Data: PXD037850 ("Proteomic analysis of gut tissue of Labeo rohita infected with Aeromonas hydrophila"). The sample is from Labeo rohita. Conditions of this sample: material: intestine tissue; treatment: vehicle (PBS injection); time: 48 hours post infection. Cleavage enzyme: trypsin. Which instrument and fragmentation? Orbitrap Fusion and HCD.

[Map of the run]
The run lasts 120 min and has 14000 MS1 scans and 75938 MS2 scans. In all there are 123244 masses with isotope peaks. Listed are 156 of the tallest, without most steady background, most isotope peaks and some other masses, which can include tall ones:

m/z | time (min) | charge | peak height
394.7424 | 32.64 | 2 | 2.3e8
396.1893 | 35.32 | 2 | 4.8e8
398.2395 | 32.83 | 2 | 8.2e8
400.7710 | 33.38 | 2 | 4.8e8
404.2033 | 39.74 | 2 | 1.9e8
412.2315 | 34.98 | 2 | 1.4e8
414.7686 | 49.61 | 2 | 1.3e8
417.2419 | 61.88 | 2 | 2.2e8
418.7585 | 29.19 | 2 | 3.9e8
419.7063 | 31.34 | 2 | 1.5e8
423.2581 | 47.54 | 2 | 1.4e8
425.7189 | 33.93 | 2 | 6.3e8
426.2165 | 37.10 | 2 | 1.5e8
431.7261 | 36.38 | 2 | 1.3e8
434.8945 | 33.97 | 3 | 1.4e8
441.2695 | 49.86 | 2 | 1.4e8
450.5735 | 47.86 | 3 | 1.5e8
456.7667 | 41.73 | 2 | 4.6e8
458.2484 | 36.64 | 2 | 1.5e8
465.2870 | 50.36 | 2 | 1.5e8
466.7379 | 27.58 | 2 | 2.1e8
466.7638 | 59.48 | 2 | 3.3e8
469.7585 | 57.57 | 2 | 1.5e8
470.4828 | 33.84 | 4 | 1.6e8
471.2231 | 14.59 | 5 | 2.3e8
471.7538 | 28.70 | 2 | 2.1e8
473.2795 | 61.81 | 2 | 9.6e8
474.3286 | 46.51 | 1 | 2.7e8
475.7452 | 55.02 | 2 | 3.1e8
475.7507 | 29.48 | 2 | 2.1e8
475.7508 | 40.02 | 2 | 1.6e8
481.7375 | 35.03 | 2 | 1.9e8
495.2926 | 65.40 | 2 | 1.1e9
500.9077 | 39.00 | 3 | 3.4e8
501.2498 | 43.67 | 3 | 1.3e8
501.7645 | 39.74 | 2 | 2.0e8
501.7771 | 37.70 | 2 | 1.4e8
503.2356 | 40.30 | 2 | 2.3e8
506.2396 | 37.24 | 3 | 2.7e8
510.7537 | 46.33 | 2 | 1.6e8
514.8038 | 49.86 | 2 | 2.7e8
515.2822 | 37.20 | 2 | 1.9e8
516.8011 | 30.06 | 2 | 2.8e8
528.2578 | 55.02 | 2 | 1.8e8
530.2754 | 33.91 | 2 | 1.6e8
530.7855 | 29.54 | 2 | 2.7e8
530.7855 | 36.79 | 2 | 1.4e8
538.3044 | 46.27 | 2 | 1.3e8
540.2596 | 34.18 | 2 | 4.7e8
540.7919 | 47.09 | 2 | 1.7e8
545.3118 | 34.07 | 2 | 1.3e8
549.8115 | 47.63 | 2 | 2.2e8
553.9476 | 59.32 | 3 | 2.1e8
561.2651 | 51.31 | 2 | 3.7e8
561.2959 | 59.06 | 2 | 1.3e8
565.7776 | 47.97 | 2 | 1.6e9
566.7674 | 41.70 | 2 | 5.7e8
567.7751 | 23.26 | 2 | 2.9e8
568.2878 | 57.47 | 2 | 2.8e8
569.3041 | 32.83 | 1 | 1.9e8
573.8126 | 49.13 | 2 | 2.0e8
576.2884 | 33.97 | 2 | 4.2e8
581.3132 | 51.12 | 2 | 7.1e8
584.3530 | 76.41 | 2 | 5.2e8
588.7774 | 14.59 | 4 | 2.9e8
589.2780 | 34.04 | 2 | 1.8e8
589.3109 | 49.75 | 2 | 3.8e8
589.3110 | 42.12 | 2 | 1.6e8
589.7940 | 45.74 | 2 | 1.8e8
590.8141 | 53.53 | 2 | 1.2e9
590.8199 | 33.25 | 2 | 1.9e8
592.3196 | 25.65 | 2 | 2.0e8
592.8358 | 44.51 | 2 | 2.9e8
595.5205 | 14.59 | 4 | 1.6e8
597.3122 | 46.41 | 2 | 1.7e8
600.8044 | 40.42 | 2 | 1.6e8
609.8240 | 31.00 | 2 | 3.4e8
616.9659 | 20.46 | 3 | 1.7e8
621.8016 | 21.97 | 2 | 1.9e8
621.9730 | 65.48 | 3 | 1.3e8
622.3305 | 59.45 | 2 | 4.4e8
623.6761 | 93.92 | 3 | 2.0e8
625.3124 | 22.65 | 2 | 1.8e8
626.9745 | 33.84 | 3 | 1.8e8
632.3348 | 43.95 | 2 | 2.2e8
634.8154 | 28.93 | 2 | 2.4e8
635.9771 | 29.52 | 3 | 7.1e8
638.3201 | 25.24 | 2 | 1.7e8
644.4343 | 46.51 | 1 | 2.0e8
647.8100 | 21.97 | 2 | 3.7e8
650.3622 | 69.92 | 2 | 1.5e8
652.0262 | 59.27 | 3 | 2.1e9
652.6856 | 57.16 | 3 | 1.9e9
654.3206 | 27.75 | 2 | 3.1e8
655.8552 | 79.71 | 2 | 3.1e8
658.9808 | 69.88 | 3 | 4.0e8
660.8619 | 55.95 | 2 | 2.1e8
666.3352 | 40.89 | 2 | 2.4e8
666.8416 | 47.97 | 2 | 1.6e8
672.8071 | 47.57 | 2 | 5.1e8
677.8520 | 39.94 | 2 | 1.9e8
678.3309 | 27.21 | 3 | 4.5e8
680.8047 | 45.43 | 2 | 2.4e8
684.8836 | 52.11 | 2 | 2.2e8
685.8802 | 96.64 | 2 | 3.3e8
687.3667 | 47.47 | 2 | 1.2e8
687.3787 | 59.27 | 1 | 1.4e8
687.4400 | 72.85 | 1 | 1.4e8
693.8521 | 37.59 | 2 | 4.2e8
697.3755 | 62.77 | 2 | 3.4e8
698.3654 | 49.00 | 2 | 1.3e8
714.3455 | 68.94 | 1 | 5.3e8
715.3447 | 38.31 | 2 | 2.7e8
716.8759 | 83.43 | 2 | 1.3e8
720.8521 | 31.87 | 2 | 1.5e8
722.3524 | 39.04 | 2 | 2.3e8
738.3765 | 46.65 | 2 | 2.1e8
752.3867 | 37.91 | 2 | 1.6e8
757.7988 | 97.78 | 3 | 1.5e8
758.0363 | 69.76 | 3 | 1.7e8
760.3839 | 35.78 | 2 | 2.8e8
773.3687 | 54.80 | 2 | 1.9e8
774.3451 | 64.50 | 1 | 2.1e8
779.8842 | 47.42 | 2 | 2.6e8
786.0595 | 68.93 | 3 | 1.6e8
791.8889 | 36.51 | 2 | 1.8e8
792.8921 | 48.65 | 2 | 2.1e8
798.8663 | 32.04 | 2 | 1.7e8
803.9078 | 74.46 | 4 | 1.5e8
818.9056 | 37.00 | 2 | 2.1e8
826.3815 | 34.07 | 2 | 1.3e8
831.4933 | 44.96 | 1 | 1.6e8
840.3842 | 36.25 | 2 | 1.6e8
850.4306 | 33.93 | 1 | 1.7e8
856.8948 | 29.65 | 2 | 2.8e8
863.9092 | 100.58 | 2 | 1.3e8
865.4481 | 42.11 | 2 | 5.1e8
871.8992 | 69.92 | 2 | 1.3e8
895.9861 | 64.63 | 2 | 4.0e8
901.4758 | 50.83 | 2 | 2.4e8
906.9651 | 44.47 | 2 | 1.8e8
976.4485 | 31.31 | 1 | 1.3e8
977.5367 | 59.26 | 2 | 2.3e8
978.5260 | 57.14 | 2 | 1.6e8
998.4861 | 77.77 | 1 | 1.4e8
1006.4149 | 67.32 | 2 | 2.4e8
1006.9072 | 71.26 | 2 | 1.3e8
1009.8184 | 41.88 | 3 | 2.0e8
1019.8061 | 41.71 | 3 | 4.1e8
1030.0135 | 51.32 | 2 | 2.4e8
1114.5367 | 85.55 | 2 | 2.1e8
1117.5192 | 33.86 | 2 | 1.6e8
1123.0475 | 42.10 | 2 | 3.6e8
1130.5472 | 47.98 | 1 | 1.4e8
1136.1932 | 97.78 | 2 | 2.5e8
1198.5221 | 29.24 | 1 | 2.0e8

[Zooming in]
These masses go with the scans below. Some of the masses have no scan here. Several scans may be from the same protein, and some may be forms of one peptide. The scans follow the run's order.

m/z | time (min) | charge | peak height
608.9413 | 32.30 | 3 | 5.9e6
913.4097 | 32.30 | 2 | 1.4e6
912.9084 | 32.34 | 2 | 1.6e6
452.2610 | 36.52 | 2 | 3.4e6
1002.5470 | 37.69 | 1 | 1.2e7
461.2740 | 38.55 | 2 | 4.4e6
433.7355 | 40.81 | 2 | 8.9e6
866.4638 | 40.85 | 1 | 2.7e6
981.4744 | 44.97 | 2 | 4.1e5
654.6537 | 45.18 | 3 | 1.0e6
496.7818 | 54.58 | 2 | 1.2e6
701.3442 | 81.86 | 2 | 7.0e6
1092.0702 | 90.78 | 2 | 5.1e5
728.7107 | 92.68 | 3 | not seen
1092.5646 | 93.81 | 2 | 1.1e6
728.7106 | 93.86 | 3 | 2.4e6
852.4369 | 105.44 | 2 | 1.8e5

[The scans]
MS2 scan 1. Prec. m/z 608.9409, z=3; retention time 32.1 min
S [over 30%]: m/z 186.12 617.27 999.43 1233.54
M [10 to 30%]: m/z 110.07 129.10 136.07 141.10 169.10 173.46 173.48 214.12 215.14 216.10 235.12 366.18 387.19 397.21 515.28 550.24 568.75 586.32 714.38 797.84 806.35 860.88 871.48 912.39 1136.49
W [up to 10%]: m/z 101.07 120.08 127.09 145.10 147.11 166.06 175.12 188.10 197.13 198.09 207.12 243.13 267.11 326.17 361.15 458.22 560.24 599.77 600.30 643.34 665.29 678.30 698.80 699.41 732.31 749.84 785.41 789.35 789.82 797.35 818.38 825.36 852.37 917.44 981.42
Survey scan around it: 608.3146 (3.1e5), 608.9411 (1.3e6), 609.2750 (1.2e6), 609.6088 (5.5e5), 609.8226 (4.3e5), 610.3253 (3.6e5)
Annotation: 175.12 = y1 +R, 550.24 = y4 +SQC[Carbamidomethyl], 678.30 = y5 +Q, 825.36 = y6 +F, 912.39 = y7 +S, 999.43 = y8 +S, 1136.49 = y9 +H, 568.75 = y9++, 1233.54 = y10 +P, 617.27 = y10++, 698.80 = y11++ +Y, 806.35 = y13++ +NT, 214.12 = b2 +NV, 267.11 = y4-NH3++, 981.42 = y8-H2O, 797.35 = y13-H2O++, 797.84 = y13-NH3++, 186.12 = a2, 188.10 = internal NT-CO, 198.09 = internal NT-H2O, 207.12 = internal PH-CO, 216.10 = internal NT, 235.12 = internal PH, 101.07 = Imm-Q, 110.07 = Imm-H, 120.08 = Imm-F, 136.07 = Imm-Y
Candidate: NVNTYPHSSFQSQC[Carbamidomethyl]R (prob. 99%)
Source protein: Collagen alpha-6(VI) chain (H4Q32_017381, A0ABQ8LZM1)

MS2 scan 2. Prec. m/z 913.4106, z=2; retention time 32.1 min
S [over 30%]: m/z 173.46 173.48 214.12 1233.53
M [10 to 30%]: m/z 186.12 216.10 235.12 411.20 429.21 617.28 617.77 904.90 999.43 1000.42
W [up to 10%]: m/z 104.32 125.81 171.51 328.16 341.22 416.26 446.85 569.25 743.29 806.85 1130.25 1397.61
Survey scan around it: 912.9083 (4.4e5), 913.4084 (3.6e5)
Annotation: 999.43 = y8, 1233.53 = y10 +PH, 617.28 = y10++, 214.12 = b2 +NV, 328.16 = b3 +N, 429.21 = b4 +T, 411.20 = b4-H2O, 186.12 = a2, 1000.42 = y8 M+1
Candidate: NVNTYPHSSFQSQC[Carbamidomethyl]R selected as M+1 (prob. 90%)
Source protein: Collagen alpha-6(VI) chain (H4Q32_017381, A0ABQ8LZM1)

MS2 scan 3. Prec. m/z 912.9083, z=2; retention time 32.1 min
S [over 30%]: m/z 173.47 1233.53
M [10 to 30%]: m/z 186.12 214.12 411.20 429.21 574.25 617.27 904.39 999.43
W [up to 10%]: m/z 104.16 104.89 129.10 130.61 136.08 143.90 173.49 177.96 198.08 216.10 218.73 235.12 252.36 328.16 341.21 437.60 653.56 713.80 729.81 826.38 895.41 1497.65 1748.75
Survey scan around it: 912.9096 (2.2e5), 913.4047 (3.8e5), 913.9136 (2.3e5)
Same neutral mass as scan 1, at another charge and at about the same time. Shared peaks include that scan's b2, y8, y10 and y10++.
Annotation: 999.43 = y8, 1233.53 = y10 +PH, 617.27 = y10++, 1497.65 = y12 +TY, 214.12 = b2 +NV, 328.16 = b3 +N, 429.21 = b4 +T, 826.38 = b7 +YPH, 411.20 = b4-H2O, 895.41 = b8-H2O, 186.12 = a2, 904.39 = parent-NH3++, 198.08 = internal NT-H2O, 216.10 = internal NT, 235.12 = internal PH, 136.08 = Imm-Y
Candidate: NVNTYPHSSFQSQC[Carbamidomethyl]R (prob. 90%)
Source protein: Collagen alpha-6(VI) chain (H4Q32_017381, A0ABQ8LZM1)

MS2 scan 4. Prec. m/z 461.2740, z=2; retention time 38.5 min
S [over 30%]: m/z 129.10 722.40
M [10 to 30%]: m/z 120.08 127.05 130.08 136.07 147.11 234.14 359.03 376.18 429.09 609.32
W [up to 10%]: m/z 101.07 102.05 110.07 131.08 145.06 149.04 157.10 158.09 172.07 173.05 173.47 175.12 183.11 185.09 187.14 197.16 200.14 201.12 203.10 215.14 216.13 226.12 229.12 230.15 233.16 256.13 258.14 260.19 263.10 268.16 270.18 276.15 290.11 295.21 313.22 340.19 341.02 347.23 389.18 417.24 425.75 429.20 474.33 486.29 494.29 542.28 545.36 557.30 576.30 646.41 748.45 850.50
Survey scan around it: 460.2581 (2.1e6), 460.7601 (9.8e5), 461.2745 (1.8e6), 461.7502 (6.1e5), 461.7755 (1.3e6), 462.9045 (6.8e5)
Annotation: 147.11 = y1 +K, 234.14 = y2 +S, 347.23 = y3 +I, 494.29 = y4 +F, 609.32 = y5 +D, 722.40 = y6 +L, 850.50 = y7 +K, 425.75 = y7++, 200.14 = b2 +AK, 313.22 = b3 +L, 129.10 = y1-H2O, 130.08 = y1-NH3, 216.13 = y2-H2O, 417.24 = y7-NH3++, 183.11 = b2-NH3, 295.21 = b3-H2O, 557.30 = b5-H2O, 376.18 = internal LDF, 120.08 = Imm-F
Candidate: AKLDFISK (prob. 99%)
Source protein: Collagen alpha-6(VI) chain (H4Q32_017381, A0ABQ8LZM1)

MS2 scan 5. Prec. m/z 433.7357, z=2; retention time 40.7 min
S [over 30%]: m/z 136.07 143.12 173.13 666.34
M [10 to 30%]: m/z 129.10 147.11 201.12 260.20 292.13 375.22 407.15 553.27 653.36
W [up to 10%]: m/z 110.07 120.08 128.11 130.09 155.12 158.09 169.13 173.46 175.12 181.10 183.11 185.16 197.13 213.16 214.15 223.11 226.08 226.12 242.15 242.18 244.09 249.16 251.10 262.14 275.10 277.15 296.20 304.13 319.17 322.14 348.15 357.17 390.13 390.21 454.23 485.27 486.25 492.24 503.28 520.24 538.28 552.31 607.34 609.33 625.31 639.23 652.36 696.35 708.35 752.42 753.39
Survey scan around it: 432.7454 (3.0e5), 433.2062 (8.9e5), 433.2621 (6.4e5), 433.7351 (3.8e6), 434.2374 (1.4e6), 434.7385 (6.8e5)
Annotation: 147.11 = y1 +K, 260.20 = y2 +L, 375.22 = y3 +D, 503.28 = y4 +Q, 666.34 = y5 +Y, 201.12 = b2 +SI, 492.24 = b4 +YQ, 129.10 = y1-H2O, 130.09 = y1-NH3, 242.18 = y2-H2O, 485.27 = y4-H2O, 486.25 = y4-NH3, 183.11 = b2-H2O, 173.13 = a2, 244.09 = internal QD, 249.16 = internal IY-CO, 277.15 = internal IY, 292.13 = internal YQ, 357.17 = internal QDL, 407.15 = internal YQD, 136.07 = Imm-Y
Candidate: SIYQDLK (prob. 95%)
Source protein: Collagen alpha-6(VI) chain (H4Q32_017381, A0ABQ8LZM1)

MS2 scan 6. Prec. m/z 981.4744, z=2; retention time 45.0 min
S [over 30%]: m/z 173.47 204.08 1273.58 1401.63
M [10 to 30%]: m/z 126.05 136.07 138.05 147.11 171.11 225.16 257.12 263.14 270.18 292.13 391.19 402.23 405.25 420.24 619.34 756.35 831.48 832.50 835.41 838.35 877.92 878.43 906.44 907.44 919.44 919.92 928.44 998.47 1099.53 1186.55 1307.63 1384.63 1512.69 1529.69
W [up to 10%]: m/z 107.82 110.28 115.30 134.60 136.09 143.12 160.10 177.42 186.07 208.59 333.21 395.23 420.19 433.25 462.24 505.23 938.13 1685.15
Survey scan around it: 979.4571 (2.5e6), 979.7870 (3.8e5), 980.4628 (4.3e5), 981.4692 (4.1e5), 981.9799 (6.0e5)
Annotation: 147.11 = y1 +K, 333.21 = y3 +SV, 420.24 = y4 +S, 619.34 = y6 +AQ, 835.41 = y8 +SE, 998.47 = y9 +Y, 1099.53 = y10 +T, 1186.55 = y11 +S, 1273.58 = y12 +S, 1401.63 = y13 +Q, 1529.69 = y14 +Q, 171.11 = b2 +VA, 270.18 = b3 +V, 402.23 = y4-H2O, 1384.63 = y13-NH3, 1512.69 = y14-NH3, 756.35 = y14-H2O++, 143.12 = a2, 257.12 = internal QQ, 263.14 = internal VY, 292.13 = internal YQ, 420.19 = internal YQQ, 136.07 = Imm-Y
Candidate: VAVYQQSSTYSEAQSSVK (prob. 99%)
Source protein: Collagen alpha-6(VI) chain (H4Q32_017381, A0ABQ8LZM1)

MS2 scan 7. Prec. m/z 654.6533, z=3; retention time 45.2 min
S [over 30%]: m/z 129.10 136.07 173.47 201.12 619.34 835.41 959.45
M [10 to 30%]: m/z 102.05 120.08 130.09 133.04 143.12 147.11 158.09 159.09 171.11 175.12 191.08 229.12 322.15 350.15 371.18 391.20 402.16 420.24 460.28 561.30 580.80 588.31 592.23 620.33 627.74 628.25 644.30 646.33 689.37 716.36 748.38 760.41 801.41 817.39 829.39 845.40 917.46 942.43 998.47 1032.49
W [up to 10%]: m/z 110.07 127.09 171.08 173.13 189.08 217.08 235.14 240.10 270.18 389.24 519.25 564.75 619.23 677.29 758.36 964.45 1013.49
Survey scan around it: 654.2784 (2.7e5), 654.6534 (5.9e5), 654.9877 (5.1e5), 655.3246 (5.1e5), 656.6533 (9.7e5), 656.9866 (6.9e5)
Same neutral mass as scan 6, at another charge and at about the same time. The peaks in common include scan 6's b2, b3, y1, y4, y6, y8 and y9.
Annotation: 147.11 = y1 +K, 420.24 = y4 +SSV, 619.34 = y6 +AQ, 748.38 = y7 +E, 835.41 = y8 +S, 998.47 = y9 +Y, 171.11 = b2 +VA, 270.18 = b3 +V, 561.30 = b5 +YQ, 129.10 = y1-H2O, 130.09 = y1-NH3, 817.39 = y8-H2O, 845.40 = b8-H2O, 143.12 = a2, 391.20 = internal VYQ, 519.25 = internal VYQQ, 102.05 = Imm-E, 136.07 = Imm-Y
Candidate: VAVYQQSSTYSEAQSSVK (prob. 99%)
Source protein: Collagen alpha-6(VI) chain (H4Q32_017381, A0ABQ8LZM1)

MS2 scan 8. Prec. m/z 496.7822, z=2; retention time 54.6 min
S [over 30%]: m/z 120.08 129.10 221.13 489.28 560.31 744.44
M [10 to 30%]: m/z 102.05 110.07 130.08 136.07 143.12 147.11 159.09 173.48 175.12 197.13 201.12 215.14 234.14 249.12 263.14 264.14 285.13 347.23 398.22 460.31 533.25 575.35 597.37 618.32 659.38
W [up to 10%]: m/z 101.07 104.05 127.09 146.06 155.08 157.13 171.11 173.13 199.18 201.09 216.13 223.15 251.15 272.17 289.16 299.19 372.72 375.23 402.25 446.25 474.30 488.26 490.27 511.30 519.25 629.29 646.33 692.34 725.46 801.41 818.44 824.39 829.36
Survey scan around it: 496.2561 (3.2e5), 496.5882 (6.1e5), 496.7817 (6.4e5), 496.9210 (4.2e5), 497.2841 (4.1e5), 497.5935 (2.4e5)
Annotation: 147.11 = y1 +K, 234.14 = y2 +S, 347.23 = y3 +L, 460.31 = y4 +I, 597.37 = y5 +H, 299.19 = y5++, 744.44 = y6 +F, 372.72 = y6++, 446.25 = y7++ +F, 249.12 = b2 +TF, 533.25 = b4 +FH, 646.33 = b5 +I, 129.10 = y1-H2O, 130.08 = y1-NH3, 216.13 = y2-H2O, 221.13 = a2, 488.26 = parent-NH3++, 398.22 = internal FHI, 511.30 = internal FHIL, 110.07 = Imm-H, 120.08 = Imm-F
Candidate: TFFHILSK (prob. 99%)
Source protein: Collagen alpha-6(VI) chain (H4Q32_017381, A0ABQ8LZM1)

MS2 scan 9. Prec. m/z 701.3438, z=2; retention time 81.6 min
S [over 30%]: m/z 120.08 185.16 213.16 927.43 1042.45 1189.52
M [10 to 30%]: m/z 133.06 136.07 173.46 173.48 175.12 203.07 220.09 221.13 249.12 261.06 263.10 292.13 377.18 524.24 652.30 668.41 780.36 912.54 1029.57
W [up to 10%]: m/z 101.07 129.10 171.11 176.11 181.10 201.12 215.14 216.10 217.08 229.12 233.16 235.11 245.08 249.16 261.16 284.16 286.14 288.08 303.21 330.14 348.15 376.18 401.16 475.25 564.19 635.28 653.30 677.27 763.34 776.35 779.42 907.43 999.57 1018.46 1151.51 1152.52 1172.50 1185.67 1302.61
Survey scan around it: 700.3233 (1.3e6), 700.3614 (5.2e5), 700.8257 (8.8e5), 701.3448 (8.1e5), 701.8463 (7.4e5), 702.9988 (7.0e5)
Annotation: 175.12 = y1 +R, 377.18 = y3 +SD, 524.24 = y4 +F, 652.30 = y5 +Q, 780.36 = y6 +Q, 927.43 = y7 +F, 1042.45 = y8 +D, 1189.52 = y9 +F, 1302.61 = y10 +I, 213.16 = b2 +VI, 635.28 = y5-NH3, 763.34 = y6-NH3, 1172.50 = y9-NH3, 185.16 = a2, 203.07 = internal SD, 233.16 = internal IF-CO, 235.11 = internal FS, 261.16 = internal IF, 263.10 = internal FD, 376.18 = internal IFD, 101.07 = Imm-Q, 120.08 = Imm-F
Candidate: VIFDFQQFSDR (prob. 99%)
Source protein: Collagen alpha-6(VI) chain (H4Q32_017381, A0ABQ8LZM1)

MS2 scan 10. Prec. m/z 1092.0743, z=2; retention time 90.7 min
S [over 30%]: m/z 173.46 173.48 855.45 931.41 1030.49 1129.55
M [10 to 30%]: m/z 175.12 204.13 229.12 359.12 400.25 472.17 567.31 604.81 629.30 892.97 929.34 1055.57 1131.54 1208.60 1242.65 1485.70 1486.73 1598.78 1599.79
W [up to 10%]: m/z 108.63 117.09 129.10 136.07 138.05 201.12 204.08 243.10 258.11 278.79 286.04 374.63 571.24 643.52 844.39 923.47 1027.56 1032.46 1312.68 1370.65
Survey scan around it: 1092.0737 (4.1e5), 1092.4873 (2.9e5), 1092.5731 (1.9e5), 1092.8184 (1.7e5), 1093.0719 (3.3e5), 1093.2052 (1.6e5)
Annotation: 175.12 = y1 +R, 629.30 = y6, 844.39 = y8 +SQ, 931.41 = y9 +S, 1030.49 = y10 +V, 1129.55 = y11 +V, 1242.65 = y12 +I, 1485.70 = y14 +DQ, 1598.78 = y15 +L, 892.97 = y17++ +SV, 1027.56 = y20++ +VLG, 229.12 = b2 +EV, 567.31 = b6-H2O, 923.47 = b9-H2O, 201.12 = a2, 1599.79 = y15 M+1
Candidate: EVLGSVLDQIVVSSQPNGADR (prob. 99%)
Source protein: Collagen alpha-6(VI) chain (H4Q32_017381, A0ABQ8LZM1)

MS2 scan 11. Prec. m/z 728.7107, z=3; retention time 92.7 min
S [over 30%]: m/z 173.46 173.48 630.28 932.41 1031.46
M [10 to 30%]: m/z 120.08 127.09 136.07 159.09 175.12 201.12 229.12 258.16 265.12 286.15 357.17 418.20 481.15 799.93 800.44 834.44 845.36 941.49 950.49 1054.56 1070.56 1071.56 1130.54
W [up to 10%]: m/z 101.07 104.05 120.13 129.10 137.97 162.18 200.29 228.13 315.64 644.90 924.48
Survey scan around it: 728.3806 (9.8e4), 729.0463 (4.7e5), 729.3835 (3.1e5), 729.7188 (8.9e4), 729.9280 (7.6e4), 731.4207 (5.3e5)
Against scan 10, this peptide measures about 0.98 Da heavier. Recurring here: that scan's b2 and y1. Shifted by that mass: scan 10's y6 to 630.28, y8 to 845.36, y9 to 932.41, y10 to 1031.46, y11 to 1130.54.
Annotation: 175.12 = y1 +R, 418.20 = y4 +GAD, 630.28 = y6 +PN[Deamidated], 315.64 = y6++, 845.36 = y8 +SQ, 932.41 = y9 +S, 1031.46 = y10 +V, 1130.54 = y11 +V, 229.12 = b2 +EV, 941.49 = b9, 1054.56 = b10 +I, 201.12 = a2, 357.17 = internal LDQ, 101.07 = Imm-Q
Candidate: EVLGSVLDQIVVSSQPN[Deamidated]GADR (prob. 90%)
Source protein: Collagen alpha-6(VI) chain (H4Q32_017381, A0ABQ8LZM1)

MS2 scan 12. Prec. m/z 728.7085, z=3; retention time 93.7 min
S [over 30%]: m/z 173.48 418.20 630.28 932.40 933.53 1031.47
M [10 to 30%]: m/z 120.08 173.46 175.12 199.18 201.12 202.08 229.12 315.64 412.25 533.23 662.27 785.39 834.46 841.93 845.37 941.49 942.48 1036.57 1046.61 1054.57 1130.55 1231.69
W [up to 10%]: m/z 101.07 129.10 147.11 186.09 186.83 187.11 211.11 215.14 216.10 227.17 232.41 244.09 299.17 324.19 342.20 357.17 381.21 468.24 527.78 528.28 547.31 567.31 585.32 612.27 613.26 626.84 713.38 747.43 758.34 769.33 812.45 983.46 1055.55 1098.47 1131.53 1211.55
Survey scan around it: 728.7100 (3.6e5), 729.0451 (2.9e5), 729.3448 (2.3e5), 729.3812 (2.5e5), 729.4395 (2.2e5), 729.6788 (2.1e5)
The same precursor as scan 11. Shared peaks include that scan's y1, y4, y6, y6++, y8, y9, y10 and y11.
Annotation: 175.12 = y1 +R, 418.20 = y4 +GAD, 533.23 = y5 +N[Deamidated], 630.28 = y6 +P, 315.64 = y6++, 758.34 = y7 +Q, 845.37 = y8 +S, 932.40 = y9 +S, 1031.47 = y10 +V, 1130.55 = y11 +V, 229.12 = b2 +EV, 342.20 = b3 +L, 585.32 = b6 +GSV, 941.49 = b9 +LDQ, 1054.57 = b10 +I, 612.27 = y6-H2O, 613.26 = y6-NH3, 211.11 = b2-H2O, 324.19 = b3-H2O, 381.21 = b4-H2O, 468.24 = b5-H2O, 567.31 = b6-H2O, 201.12 = a2, 187.11 = internal SV, 216.10 = internal SQ, 244.09 = internal DQ, 357.17 = internal LDQ, 101.07 = Imm-Q
Candidate: EVLGSVLDQIVVSSQPN[Deamidated]GADR (prob. 99%)
Source protein: Collagen alpha-6(VI) chain (H4Q32_017381, A0ABQ8LZM1)

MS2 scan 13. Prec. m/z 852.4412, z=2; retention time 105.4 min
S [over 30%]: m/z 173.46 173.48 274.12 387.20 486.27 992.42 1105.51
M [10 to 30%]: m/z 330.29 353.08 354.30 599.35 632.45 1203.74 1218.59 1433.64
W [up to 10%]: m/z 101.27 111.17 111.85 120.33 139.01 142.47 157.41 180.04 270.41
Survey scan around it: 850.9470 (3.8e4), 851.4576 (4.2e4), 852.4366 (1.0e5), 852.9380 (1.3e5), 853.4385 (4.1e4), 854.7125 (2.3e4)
Annotation: 992.42 = y9, 1105.51 = y10 +I, 1218.59 = y11 +I, 274.12 = b2 +[Carbamyl]-MV, 387.20 = b3 +L, 486.27 = b4 +V, 599.35 = b5 +I
Candidate: [Carbamyl]-MVLVIIGEETASQDR (prob. 40%)
Source protein: Collagen alpha-6(VI) chain (H4Q32_017381, A0ABQ8LZM1), if the peptide is right

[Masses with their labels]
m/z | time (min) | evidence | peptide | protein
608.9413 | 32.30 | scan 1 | NVNTYPHSSFQSQC[Carbamidomethyl]R | Collagen alpha-6(VI) chain (A0ABQ8LZM1)
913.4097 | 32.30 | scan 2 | NVNTYPHSSFQSQC[Carbamidomethyl]R selected as M+1 | Collagen alpha-6(VI) chain (A0ABQ8LZM1)
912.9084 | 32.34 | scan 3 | NVNTYPHSSFQSQC[Carbamidomethyl]R | Collagen alpha-6(VI) chain (A0ABQ8LZM1)
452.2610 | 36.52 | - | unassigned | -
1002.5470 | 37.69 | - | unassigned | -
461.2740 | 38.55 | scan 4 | AKLDFISK | Collagen alpha-6(VI) chain (A0ABQ8LZM1)
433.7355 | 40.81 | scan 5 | SIYQDLK | Collagen alpha-6(VI) chain (A0ABQ8LZM1)
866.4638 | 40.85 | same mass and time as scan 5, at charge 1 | SIYQDLK | Collagen alpha-6(VI) chain (A0ABQ8LZM1)
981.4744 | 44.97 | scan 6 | VAVYQQSSTYSEAQSSVK | Collagen alpha-6(VI) chain (A0ABQ8LZM1)
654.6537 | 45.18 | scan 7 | VAVYQQSSTYSEAQSSVK | Collagen alpha-6(VI) chain (A0ABQ8LZM1)
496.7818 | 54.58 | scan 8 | TFFHILSK | Collagen alpha-6(VI) chain (A0ABQ8LZM1)
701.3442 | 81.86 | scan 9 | VIFDFQQFSDR | Collagen alpha-6(VI) chain (A0ABQ8LZM1)
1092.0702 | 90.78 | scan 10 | EVLGSVLDQIVVSSQPNGADR | Collagen alpha-6(VI) chain (A0ABQ8LZM1)
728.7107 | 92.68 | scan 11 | EVLGSVLDQIVVSSQPN[Deamidated]GADR | Collagen alpha-6(VI) chain (A0ABQ8LZM1)
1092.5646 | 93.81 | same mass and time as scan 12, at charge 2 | EVLGSVLDQIVVSSQPN[Deamidated]GADR | Collagen alpha-6(VI) chain (A0ABQ8LZM1)
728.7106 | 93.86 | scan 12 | EVLGSVLDQIVVSSQPN[Deamidated]GADR | Collagen alpha-6(VI) chain (A0ABQ8LZM1)
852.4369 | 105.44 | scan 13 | [Carbamyl]-MVLVIIGEETASQDR (only a guess) | Collagen alpha-6(VI) chain (A0ABQ8LZM1), if the peptide is right

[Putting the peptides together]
- Scans 1, 2, 3, 4, 5, 6, 7, 8, 9, 10, 11 and 12: 7 peptides of Collagen alpha-6(VI) chain (H4Q32_017381, A0ABQ8LZM1). These scans cover residues 2029-2049, 2053-2081, 2087-2093, 2139-2146 and 2201-2223 of its 2437 residues. Scan 13 may belong here too.